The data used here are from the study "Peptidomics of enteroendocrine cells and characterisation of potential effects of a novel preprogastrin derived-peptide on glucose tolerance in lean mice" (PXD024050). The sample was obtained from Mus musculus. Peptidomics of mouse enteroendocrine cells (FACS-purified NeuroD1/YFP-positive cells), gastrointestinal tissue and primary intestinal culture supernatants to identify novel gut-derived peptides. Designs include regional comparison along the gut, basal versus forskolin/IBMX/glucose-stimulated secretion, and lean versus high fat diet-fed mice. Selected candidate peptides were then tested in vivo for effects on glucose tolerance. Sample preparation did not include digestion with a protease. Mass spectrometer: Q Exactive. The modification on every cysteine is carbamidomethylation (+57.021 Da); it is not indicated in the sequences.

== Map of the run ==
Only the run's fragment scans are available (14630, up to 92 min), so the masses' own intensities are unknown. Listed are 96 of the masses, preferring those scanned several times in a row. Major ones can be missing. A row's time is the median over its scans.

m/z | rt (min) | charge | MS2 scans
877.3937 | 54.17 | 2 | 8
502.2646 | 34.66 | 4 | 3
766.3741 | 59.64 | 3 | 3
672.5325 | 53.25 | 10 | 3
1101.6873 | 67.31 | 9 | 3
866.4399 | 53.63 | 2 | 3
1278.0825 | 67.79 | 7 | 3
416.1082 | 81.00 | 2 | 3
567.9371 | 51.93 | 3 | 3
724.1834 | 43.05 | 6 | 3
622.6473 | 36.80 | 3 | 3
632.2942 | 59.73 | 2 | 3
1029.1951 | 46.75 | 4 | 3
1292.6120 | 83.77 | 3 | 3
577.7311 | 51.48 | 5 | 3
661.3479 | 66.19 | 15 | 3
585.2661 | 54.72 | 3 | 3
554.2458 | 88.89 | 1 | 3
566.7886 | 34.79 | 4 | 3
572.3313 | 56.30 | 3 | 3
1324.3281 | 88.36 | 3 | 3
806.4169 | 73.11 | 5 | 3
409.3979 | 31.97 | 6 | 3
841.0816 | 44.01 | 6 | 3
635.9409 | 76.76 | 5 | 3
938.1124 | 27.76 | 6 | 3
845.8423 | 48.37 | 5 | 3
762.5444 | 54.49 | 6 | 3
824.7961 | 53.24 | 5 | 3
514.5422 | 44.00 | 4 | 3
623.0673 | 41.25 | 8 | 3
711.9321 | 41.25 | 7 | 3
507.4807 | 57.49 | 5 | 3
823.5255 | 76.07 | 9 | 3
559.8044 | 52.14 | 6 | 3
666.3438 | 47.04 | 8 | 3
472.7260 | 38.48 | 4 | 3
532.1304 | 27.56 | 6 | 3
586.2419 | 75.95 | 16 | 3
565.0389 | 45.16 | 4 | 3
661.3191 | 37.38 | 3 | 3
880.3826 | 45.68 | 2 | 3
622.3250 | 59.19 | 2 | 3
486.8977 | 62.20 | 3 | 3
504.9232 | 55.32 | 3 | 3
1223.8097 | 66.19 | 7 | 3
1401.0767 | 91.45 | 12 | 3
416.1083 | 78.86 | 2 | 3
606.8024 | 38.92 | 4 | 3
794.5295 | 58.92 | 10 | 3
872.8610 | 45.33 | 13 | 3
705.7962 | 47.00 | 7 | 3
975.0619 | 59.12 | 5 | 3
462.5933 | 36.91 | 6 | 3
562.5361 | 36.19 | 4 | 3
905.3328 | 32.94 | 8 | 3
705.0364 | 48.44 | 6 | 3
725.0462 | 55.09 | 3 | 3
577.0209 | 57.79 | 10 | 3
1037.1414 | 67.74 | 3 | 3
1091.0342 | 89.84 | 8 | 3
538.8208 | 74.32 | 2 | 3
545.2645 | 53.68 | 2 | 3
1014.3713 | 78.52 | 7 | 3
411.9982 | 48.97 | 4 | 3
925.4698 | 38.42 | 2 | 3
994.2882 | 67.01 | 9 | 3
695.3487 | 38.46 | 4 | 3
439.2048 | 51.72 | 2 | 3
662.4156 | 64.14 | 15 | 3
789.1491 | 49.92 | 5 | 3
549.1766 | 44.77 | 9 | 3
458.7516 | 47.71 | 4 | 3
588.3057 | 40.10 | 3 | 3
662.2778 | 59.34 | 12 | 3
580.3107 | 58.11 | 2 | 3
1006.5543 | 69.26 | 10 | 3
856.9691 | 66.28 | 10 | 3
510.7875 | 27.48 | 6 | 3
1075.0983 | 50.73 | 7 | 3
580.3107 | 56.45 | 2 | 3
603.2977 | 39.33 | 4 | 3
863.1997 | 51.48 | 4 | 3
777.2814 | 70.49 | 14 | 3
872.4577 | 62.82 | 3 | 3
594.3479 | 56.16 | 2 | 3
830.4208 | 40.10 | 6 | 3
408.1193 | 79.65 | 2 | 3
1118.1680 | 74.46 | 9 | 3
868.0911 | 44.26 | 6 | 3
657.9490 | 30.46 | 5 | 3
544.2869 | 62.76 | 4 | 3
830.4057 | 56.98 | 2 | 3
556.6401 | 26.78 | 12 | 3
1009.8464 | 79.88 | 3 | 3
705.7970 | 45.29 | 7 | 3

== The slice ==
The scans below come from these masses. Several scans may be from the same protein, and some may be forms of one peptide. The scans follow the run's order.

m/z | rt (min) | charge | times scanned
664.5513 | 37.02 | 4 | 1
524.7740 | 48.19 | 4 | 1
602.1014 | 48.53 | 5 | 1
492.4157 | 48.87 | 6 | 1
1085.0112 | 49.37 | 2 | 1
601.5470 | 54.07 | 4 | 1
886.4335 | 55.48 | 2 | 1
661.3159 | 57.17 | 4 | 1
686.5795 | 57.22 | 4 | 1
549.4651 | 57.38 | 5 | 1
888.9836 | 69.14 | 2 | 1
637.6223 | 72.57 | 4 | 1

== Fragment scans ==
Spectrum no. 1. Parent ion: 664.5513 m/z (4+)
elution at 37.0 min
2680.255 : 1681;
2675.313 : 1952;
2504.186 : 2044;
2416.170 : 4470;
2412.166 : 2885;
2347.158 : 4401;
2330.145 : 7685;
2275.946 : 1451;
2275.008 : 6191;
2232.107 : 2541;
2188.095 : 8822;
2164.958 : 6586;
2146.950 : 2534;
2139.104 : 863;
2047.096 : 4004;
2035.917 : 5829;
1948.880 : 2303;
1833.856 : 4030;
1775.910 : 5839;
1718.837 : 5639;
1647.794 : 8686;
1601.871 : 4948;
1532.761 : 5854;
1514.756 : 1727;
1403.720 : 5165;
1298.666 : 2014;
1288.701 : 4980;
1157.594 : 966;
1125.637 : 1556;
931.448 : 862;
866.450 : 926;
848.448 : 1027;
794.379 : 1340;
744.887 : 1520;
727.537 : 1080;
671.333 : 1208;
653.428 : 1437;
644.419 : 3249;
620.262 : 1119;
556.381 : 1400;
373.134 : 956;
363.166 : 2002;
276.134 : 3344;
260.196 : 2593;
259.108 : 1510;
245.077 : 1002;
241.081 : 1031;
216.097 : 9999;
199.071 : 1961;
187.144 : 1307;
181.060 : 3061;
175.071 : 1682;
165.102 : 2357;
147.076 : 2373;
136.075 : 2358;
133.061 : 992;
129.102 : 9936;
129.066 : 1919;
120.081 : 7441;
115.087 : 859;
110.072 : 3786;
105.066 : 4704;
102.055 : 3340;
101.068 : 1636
Assignments: [(216.097, "b2"), (1647.794, "y15"), (120.081, "imm(F)"), (2164.958, "y20"), (2275.008, "y21-H2O"), (1532.761, "y14"), (2035.917, "y19"), (1718.837, "y16"), (1403.720, "y13"), (1288.701, "y12"), (1833.856, "y17"), (276.134, "int. QF"), (102.055, "imm(E)"), (260.196, "y2"), (2146.950, "y20-H2O"), (136.075, "imm(Y)"), (1948.880, "y18"), (363.166, "b3"), (199.071, "b2-NH3"), (1514.756, "y14-H2O"), (1125.637, "y11"), (653.428, "y6"), (556.381, "y5"), (620.262, "b5"), (245.077, "int. DE")]
Rank 1: SQFQESDDADEDYGRDSGPPAKKI
Est. probability: 99%
From: Nuclear ubiquitous casein and cyclin-dependent kinase substrate 1 (Nucks1, Q80XU3)

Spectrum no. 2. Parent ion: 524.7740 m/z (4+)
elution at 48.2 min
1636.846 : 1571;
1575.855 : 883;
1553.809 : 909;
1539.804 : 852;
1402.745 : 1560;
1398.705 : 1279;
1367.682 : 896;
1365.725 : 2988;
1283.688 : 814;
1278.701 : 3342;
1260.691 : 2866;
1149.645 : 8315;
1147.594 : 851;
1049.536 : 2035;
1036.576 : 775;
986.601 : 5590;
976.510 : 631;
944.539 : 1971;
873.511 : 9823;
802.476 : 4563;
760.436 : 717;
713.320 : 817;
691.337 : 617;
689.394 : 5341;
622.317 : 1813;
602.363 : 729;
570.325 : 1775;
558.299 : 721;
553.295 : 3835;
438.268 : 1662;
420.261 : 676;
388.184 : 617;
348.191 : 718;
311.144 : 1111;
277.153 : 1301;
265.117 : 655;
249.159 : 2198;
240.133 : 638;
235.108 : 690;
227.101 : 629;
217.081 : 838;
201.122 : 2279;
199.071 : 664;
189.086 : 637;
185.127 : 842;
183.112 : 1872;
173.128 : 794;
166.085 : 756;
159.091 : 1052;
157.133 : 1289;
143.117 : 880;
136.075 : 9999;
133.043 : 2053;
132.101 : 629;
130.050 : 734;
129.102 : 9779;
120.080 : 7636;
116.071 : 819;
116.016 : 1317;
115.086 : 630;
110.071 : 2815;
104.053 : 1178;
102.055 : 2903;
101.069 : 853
Assignments: [(136.075, "imm(Y)"), (873.511, "y8"), (1149.645, "y10"), (986.601, "y9"), (689.394, "y6"), (802.476, "y7"), (553.295, "b5-H2O"), (1278.701, "y11"), (1365.725, "y12"), (102.055, "a1"), (1260.691, "y11-H2O"), (201.122, "a2"), (133.043, "imm(C(cam))"), (438.268, "b4-H2O"), (277.153, "b5-H2O²⁺"), (157.133, "int. LA-CO"), (185.127, "int. LA"), (217.081, "int. SE"), (713.320, "b6-H2O"), (602.363, "y5"), (348.191, "int. YLA"), (199.071, "int. SE-H2O"), (189.086, "int. SE-CO"), (132.101, "y1")]
Rank 1: EVKVDCSEYLALSKRGEI
Est. probability: 99%
From: Serine peptidase inhibitor, Kazal type 5 (Spink5, Q148R4)

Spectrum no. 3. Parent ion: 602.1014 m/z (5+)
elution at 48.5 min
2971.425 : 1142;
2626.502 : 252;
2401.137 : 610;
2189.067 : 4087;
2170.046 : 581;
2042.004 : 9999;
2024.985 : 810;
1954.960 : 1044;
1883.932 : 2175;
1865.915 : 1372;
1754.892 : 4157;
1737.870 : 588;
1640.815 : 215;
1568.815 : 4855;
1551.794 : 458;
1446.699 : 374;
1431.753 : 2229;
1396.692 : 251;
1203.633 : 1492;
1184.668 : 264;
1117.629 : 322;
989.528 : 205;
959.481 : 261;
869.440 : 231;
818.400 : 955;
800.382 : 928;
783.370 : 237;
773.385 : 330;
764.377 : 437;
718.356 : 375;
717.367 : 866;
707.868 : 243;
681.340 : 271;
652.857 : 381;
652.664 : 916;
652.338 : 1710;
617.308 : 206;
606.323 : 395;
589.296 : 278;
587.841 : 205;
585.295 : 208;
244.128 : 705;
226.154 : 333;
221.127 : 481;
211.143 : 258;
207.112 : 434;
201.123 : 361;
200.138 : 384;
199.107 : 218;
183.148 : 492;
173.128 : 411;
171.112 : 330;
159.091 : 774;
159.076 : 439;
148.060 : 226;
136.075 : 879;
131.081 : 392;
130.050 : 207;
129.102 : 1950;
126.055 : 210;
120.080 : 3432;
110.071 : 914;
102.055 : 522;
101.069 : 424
Assignments: [(2042.004, "y16"), (1568.815, "y12"), (1754.892, "y13"), (2189.067, "y17"), (120.080, "imm(F)"), (1431.753, "y11"), (1883.932, "y14"), (1865.915, "y14-H2O"), (1954.960, "y15"), (818.400, "b7"), (800.382, "b7-H2O"), (110.071, "imm(H)"), (136.075, "imm(Y)"), (2024.985, "y16-NH3"), (159.091, "imm(W)"), (2401.137, "y19-NH3"), (1737.870, "y13-NH3"), (102.055, "imm(E)"), (1551.794, "y12-NH3"), (159.076, "int. SA"), (131.081, "int. SA-CO"), (226.154, "int. PK"), (171.112, "a2"), (1117.629, "y9"), (589.296, "b5"), (681.340, "y16³⁺"), (707.868, "y11-NH3²⁺"), (869.440, "y13-NH3²⁺"), (199.107, "b2"), (989.528, "y8")]
Rank 1: TPKFDQTFSAEWHQWKSTHRRLYG
Est. probability: 99%
From: Procathepsin L (Ctsl, P06797)

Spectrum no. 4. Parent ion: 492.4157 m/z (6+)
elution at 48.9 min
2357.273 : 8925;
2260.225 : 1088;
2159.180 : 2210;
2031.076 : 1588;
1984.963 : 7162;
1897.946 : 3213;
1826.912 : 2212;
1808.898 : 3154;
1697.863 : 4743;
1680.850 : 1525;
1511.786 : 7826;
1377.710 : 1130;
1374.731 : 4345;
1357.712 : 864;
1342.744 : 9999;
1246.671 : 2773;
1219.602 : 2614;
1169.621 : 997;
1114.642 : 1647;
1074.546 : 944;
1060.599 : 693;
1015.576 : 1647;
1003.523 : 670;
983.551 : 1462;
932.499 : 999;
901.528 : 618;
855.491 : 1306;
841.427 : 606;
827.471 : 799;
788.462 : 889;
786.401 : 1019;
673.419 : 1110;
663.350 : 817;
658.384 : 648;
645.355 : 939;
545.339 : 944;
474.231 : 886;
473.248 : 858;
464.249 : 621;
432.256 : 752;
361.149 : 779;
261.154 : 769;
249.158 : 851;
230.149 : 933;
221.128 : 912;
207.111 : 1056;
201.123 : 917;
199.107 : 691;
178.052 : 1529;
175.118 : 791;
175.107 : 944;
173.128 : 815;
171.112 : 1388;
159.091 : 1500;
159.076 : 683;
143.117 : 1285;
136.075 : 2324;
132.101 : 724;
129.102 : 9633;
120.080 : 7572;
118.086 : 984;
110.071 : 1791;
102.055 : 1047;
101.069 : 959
Relative to scan 3, this peptide measures about 57.02 Da lighter. The peaks in common include that scan's b2. Moved by the same mass: that scan's y8 to 932.499 (y7 here), y9 to 1060.599 (y8 here), y11 to 1374.731 (y10 here), y12 to 1511.786 (y11 here), y13 to 1697.863 (y12 here).
Assignments: [(1511.786, "y11"), (120.080, "imm(F)"), (1984.963, "y15"), (1697.863, "y12"), (1374.731, "y10"), (1897.946, "y14"), (1808.898, "y13-H2O"), (1246.671, "y9"), (136.075, "imm(Y)"), (1826.912, "y13"), (110.071, "imm(H)"), (1680.850, "y12-NH3"), (159.091, "imm(W)"), (171.112, "a2"), (102.055, "imm(E)"), (932.499, "y7"), (474.231, "b8-H2O²⁺"), (1357.712, "y10-NH3"), (1060.599, "y8"), (199.107, "b2"), (159.076, "int. SA")]
Rank 1: TPKFDQTFSAEWHQWKSTHRRLY
Est. probability: 90%
From: Procathepsin L (Ctsl, P06797)

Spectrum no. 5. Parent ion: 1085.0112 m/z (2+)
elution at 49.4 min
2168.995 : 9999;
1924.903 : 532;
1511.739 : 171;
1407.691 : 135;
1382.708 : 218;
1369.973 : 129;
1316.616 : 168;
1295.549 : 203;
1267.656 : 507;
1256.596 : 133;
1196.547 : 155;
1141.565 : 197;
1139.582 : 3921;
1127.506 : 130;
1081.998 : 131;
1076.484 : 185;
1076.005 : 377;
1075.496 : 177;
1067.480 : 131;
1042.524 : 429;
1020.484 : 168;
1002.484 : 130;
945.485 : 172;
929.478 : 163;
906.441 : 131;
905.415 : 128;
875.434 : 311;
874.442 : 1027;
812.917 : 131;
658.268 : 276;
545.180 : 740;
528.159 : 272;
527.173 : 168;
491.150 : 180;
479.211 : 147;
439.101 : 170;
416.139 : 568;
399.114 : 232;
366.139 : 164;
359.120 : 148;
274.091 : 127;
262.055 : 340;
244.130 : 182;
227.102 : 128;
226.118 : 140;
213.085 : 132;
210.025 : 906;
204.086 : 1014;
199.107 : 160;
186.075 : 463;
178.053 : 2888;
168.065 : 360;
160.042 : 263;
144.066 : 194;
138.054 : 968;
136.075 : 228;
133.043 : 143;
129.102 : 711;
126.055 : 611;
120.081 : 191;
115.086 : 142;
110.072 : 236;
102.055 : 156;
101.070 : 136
Assignments: [(2168.995, "prec"), (1139.582, "y11"), (874.442, "y8"), (545.180, "b5"), (416.139, "b4"), (1042.524, "y10"), (1076.005, "prec-H2O²⁺"), (658.268, "b6"), (528.159, "b5-NH3"), (399.114, "b4-NH3"), (1382.708, "y13"), (1076.484, "prec-NH3²⁺"), (945.485, "y9"), (1511.739, "y14"), (527.173, "b5-H2O"), (1020.484, "y19²⁺"), (102.055, "a1"), (359.120, "b3"), (812.917, "y15²⁺")]
Rank 1: [+42.0106]-SDNGELEDKPPAPPVRMSST
Est. probability: 99%
From: Serine/threonine-protein kinase PAK 2 (Pak2, Q8CIN4)

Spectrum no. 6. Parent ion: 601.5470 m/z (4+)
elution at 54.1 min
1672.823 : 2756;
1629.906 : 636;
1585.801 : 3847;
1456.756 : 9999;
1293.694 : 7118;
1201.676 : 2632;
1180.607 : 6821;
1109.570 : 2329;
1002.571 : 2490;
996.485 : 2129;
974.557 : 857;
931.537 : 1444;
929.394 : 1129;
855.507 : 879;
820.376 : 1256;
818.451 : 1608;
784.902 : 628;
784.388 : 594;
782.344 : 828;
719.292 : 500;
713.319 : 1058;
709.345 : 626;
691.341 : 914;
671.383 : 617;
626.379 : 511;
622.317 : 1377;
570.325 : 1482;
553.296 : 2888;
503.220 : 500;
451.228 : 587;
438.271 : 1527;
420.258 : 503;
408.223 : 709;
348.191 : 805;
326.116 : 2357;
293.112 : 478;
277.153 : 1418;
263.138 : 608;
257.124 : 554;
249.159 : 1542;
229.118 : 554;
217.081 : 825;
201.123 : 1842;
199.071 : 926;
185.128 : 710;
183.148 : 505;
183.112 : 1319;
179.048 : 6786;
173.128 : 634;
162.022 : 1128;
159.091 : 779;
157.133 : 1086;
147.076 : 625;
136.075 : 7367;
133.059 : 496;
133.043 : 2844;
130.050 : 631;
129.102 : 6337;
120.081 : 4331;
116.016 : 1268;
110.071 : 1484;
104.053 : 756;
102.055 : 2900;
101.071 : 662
Compared with scan 2, the neutral mass is about 307.09 Da heavier. Moved by the same mass: scan 2's y6 to 996.485 (y8 here), y7 to 1109.570 (y9 here), y8 to 1180.607 (y10 here), y9 to 1293.694 (y11 here), y10 to 1456.756 (y12 here).
Assignments: [(1456.756, "y12"), (136.075, "imm(Y)"), (1293.694, "y11"), (1180.607, "y10"), (179.048, "y1"), (120.081, "imm(F)"), (1585.801, "y13"), (102.055, "a1"), (553.296, "b5-H2O"), (133.043, "imm(C(cam))"), (1672.823, "y14"), (326.116, "y2"), (1109.570, "y9"), (996.485, "y8"), (201.123, "a2"), (438.271, "b4-H2O"), (277.153, "b5-H2O²⁺"), (929.394, "b8-H2O"), (157.133, "int. LA-CO"), (713.319, "b6-H2O"), (199.071, "int. SE-H2O"), (217.081, "int. SE"), (348.191, "int. YLA"), (185.128, "int. LA"), (784.388, "y13-H2O²⁺"), (229.118, "b2"), (293.112, "int. EY")]
Rank 1: EVKVDCSEYLALSKRGEIFC
Est. probability: 99%
From: Serine peptidase inhibitor, Kazal type 5 (Spink5, Q148R4)

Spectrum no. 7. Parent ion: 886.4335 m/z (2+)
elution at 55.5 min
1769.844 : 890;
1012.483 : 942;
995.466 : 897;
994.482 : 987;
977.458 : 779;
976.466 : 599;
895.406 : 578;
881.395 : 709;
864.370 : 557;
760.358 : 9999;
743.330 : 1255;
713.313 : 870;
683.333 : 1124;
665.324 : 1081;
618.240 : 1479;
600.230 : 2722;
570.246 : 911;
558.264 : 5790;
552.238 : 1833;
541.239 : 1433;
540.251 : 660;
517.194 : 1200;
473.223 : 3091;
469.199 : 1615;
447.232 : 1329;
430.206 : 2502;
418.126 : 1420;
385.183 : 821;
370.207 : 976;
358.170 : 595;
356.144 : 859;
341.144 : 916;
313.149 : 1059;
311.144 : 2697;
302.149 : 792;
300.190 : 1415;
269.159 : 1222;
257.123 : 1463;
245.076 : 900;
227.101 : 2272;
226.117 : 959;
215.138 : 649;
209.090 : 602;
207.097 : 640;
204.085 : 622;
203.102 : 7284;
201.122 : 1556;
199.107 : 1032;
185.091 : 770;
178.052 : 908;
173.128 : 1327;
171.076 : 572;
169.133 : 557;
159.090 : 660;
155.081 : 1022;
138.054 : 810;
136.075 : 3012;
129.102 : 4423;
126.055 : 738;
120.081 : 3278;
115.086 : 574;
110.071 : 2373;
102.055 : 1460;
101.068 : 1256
Assignments: [(760.358, "y7"), (203.102, "y2"), (558.264, "int. PGFQQ"), (120.081, "imm(F)"), (430.206, "int. PGFQ"), (201.122, "b2"), (102.055, "imm(E)"), (173.128, "a2"), (743.330, "y7-NH3"), (683.333, "int. PENQTI"), (313.149, "y3-H2O"), (994.482, "b9-H2O"), (1012.483, "b9"), (341.144, "int. PEN"), (995.466, "b9-NH3"), (356.144, "int. EPE"), (302.149, "int. PGF"), (185.091, "y2-H2O"), (881.395, "b8-H2O")]
Rank 1: TVEPENQTIPGFQQPS
Est. probability: 60%
Could also be: other, 40%
From: Steroid receptor RNA activator 1 (Sra1, Q80VJ2), if the peptide is right

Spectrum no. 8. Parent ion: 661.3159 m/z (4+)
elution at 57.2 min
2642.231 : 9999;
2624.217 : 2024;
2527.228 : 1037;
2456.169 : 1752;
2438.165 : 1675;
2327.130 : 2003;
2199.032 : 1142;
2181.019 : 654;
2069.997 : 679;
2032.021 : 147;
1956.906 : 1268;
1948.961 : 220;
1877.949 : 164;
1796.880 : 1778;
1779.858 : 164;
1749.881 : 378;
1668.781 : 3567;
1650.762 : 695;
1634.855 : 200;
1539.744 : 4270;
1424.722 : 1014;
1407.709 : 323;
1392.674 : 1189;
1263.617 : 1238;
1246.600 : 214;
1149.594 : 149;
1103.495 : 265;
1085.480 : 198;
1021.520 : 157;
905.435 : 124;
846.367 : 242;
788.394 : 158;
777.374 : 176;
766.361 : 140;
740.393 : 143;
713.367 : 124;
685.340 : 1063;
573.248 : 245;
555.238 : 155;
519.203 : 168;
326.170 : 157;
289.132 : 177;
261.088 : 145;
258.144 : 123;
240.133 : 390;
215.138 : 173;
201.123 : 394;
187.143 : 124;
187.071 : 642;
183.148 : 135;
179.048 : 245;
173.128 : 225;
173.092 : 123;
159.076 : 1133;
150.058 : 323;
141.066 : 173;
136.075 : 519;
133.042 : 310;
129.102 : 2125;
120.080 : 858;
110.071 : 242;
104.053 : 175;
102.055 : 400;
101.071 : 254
Assignments: [(2642.231, "prec"), (1539.744, "y12"), (1668.781, "y13"), (2327.130, "y18"), (1796.880, "y14"), (2456.169, "y19"), (2438.165, "y19-H2O"), (1956.906, "y15"), (1392.674, "y11"), (2199.032, "y17"), (159.076, "a2"), (2527.228, "y20"), (120.080, "imm(F)"), (1650.762, "y13-H2O"), (2069.997, "y16"), (2181.019, "y17-H2O"), (187.071, "b2"), (102.055, "imm(E)"), (240.133, "int. EK-H2O"), (133.042, "imm(C(cam))"), (1103.495, "b9"), (101.071, "imm(Q)"), (179.048, "y1"), (573.248, "b5"), (846.367, "b7"), (1246.600, "y10-NH3"), (1085.480, "b9-H2O"), (289.132, "int. CK"), (1779.858, "y14-NH3"), (555.238, "b5-H2O"), (1149.594, "y9"), (766.361, "y6"), (905.435, "y7-NH3"), (258.144, "int. EK")]
Rank 1: DAEKELCKEFENQVRNGRLFC
Est. probability: 99%
From: Serine peptidase inhibitor, Kazal type 5 (Spink5, Q148R4)

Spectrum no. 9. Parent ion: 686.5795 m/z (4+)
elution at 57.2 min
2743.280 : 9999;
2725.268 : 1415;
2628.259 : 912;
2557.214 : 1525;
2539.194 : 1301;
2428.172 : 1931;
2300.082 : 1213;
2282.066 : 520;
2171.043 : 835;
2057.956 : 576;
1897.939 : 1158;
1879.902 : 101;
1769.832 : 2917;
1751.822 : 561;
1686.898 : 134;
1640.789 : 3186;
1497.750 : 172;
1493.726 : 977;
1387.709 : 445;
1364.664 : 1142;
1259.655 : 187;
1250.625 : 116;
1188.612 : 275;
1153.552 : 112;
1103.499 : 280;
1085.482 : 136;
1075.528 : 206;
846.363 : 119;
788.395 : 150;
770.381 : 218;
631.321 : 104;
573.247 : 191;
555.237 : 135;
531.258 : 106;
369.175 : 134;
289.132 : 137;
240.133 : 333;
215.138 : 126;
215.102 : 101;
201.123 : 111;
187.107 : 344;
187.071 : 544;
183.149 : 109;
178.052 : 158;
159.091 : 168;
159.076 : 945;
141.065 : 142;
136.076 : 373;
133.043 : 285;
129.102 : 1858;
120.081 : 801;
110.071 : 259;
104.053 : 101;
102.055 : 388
Against scan 8, the neutral mass is about 101.05 Da heavier. Shared peaks include scan 8's b2, b5, b7 and b9. Shifted by that mass: that scan's y9 to 1250.625 (y10 here), y11 to 1493.726 (y12 here), y12 to 1640.789 (y13 here), y13 to 1769.832 (y14 here), y14 to 1897.939 (y15 here).
Assignments: [(2743.280, "prec"), (1640.789, "y13"), (1769.832, "y14"), (2428.172, "y19"), (2557.214, "y20"), (2539.194, "y20-H2O"), (2300.082, "y18"), (1897.939, "y15"), (1493.726, "y12"), (159.076, "a2"), (2628.259, "y21"), (2171.043, "y17"), (120.081, "imm(F)"), (2057.956, "y16"), (1751.822, "y14-H2O"), (187.071, "b2"), (2282.066, "y18-H2O"), (102.055, "y1-H2O"), (133.043, "imm(C(cam))"), (1103.499, "b9"), (573.247, "b5"), (289.132, "int. CK"), (1085.482, "b9-H2O"), (555.237, "b5-H2O"), (846.363, "b7"), (1250.625, "y10"), (531.258, "int. KELC"), (1879.902, "y15-H2O")]
Rank 1: DAEKELCKEFENQVRNGRLFCT
Est. probability: 99%
From: Serine peptidase inhibitor, Kazal type 5 (Spink5, Q148R4)

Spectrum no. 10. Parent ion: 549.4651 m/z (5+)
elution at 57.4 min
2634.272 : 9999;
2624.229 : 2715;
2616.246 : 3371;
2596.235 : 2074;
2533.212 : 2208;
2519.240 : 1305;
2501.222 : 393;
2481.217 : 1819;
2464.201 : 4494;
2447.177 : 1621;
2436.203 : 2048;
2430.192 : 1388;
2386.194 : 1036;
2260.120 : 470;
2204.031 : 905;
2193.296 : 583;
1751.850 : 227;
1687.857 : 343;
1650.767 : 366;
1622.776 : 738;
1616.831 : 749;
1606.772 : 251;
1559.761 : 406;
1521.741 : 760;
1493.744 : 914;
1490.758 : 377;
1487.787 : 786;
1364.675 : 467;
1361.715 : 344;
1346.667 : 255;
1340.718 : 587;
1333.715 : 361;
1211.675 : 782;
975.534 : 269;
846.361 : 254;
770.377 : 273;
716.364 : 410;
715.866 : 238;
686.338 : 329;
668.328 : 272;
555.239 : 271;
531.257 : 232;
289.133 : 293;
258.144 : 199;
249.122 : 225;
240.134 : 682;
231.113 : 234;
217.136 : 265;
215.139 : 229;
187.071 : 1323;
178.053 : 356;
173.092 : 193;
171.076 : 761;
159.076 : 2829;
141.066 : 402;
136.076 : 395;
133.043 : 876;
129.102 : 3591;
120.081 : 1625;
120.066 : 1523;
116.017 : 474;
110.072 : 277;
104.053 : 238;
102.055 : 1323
Same neutral mass as scan 9, in a different charge state and at about the same time. The peaks in common include scan 9's b2, b7 and y12.
Assignments: [(2464.201, "b20"), (159.076, "a2"), (2624.229, "b21"), (2596.235, "a21"), (2436.203, "a20"), (120.081, "imm(F)"), (2447.177, "b20-NH3"), (120.066, "y1"), (102.055, "y1-H2O"), (187.071, "b2"), (1493.744, "y12"), (2204.031, "b18"), (133.043, "imm(C(cam))"), (1622.776, "y13-H2O"), (1364.675, "y11"), (686.338, "b6"), (668.328, "b6-H2O"), (555.239, "b5-H2O"), (1346.667, "y11-H2O"), (846.361, "b7"), (531.257, "int. KELC"), (1751.850, "y14-H2O")]
Rank 1: DAEKELCKEFENQVRNGRLFCT
Est. probability: 90%
From: Serine peptidase inhibitor, Kazal type 5 (Spink5, Q148R4)

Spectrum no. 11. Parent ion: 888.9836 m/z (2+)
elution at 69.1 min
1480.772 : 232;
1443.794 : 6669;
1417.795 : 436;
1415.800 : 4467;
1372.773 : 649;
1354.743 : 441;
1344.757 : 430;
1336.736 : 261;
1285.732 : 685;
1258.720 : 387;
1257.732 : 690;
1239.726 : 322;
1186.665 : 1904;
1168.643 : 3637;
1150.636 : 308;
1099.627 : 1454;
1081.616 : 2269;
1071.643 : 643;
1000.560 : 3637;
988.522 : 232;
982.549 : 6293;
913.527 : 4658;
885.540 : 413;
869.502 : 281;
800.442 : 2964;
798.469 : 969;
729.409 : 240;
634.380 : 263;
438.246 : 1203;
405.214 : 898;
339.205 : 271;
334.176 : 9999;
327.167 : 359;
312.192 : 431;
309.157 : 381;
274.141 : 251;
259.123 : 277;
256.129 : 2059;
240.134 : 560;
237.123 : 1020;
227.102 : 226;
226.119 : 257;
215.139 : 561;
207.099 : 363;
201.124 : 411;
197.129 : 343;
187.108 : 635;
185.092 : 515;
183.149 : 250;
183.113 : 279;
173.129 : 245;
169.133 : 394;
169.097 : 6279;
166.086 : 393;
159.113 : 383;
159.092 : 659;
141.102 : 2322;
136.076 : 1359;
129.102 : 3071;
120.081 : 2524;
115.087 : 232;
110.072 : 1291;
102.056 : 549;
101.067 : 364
Assignments: [(334.176, "y3"), (1443.794, "b15"), (982.549, "b10-H2O"), (169.097, "int. AP"), (913.527, "b9"), (1415.800, "a15"), (1000.560, "b10"), (1168.643, "b12-H2O"), (800.442, "b8"), (120.081, "imm(F)"), (141.102, "int. AP-CO"), (1081.616, "b11-H2O"), (256.129, "int. SAP"), (1186.665, "b12"), (1099.627, "b11"), (438.246, "b4"), (237.123, "y2"), (405.214, "y4"), (1257.732, "a13"), (1285.732, "b13"), (1372.773, "b14"), (187.108, "int. SV"), (240.134, "int. APA"), (185.092, "b2"), (1354.743, "b14-H2O"), (1344.757, "a14"), (201.124, "int. IS"), (166.086, "y1"), (159.113, "int. SV-CO"), (327.167, "int. SAPA"), (183.113, "int. IS-H2O"), (274.141, "int. SVS"), (173.129, "int. IS-CO"), (729.409, "b7")]
Rank 1: [+42.0106]-AAPRPPPAISVSVSAPAF
Est. probability: 99%
From: Zyxin (Zyx, Q62523)

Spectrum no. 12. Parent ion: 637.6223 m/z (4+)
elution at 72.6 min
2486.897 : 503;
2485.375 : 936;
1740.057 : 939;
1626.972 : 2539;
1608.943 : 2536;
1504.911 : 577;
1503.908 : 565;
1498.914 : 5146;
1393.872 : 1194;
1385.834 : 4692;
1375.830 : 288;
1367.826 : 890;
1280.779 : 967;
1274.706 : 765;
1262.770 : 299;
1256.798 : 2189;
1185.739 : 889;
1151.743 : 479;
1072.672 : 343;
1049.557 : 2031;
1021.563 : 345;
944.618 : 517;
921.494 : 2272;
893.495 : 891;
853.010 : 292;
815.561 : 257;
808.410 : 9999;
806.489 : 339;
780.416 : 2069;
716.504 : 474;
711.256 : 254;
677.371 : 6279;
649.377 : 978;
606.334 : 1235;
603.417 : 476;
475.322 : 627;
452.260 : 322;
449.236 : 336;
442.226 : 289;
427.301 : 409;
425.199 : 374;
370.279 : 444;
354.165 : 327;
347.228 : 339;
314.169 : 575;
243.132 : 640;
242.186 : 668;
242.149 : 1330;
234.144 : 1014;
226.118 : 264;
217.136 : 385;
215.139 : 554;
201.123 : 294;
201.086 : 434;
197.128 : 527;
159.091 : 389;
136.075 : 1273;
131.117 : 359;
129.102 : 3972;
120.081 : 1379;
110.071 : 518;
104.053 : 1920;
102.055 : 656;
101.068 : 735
Assignments: [(808.410, "b8"), (677.371, "b7"), (1498.914, "y13"), (1385.834, "y12"), (1626.972, "y14"), (921.494, "b9"), (1256.798, "y11"), (780.416, "a8"), (1049.557, "b10"), (104.053, "imm(M)"), (242.149, "int. LQ"), (606.334, "b6"), (234.144, "y2"), (649.377, "a7"), (1740.057, "y15"), (893.495, "a9"), (1367.826, "y12-H2O"), (242.186, "int. LK"), (102.055, "imm(E)"), (243.132, "int. IE"), (475.322, "y4"), (314.169, "int. IEA"), (215.139, "int. IE-CO"), (197.128, "a2"), (944.618, "y8"), (603.417, "y5"), (716.504, "y6"), (370.279, "int. LKK"), (201.086, "int. EA"), (1021.563, "a10"), (1072.672, "y9"), (347.228, "y3"), (452.260, "b4"), (442.226, "int. QIEA"), (226.118, "int. APG"), (815.561, "y7")]
Rank 1: [-17.0265]-QLRAPGAMLQIEALQEVLKKLKS
Est. probability: 99%
From: Cocaine- and amphetamine-regulated transcript protein (Cartpt, P56388)

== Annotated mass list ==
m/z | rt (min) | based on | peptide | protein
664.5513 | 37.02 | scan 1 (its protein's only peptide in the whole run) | SQFQESDDADEDYGRDSGPPAKKI | Nucks1 (rests on one peptide)
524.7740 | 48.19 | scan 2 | EVKVDCSEYLALSKRGEI | Spink5
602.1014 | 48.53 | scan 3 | TPKFDQTFSAEWHQWKSTHRRLYG | Ctsl
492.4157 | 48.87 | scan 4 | TPKFDQTFSAEWHQWKSTHRRLY | Ctsl
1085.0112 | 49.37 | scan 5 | [+42.0106]-SDNGELEDKPPAPPVRMSST | Pak2
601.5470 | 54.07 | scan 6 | EVKVDCSEYLALSKRGEIFC | Spink5
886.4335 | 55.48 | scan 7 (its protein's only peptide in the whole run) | TVEPENQTIPGFQQPS (uncertain) | Sra1, if the peptide is right (rests on one peptide)
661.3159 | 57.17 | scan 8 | DAEKELCKEFENQVRNGRLFC | Spink5
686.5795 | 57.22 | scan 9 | DAEKELCKEFENQVRNGRLFCT | Spink5
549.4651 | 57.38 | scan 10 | DAEKELCKEFENQVRNGRLFCT | Spink5
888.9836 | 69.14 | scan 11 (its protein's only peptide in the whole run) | [+42.0106]-AAPRPPPAISVSVSAPAF | Zyx (rests on one peptide)
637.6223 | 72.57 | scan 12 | [-17.0265]-QLRAPGAMLQIEALQEVLKKLKS | Cartpt

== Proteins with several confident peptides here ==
- Scans 2, 6, 8, 9 and 10: 4 peptides of Serine peptidase inhibitor, Kazal type 5 (Spink5, Q148R4). These scans cover residues 221-242 and 555-574 of its 1017 residues.
- Scans 3 and 4: 2 peptides of Procathepsin L (Ctsl, P06797). These scans cover residues 18-41 of its 334 residues.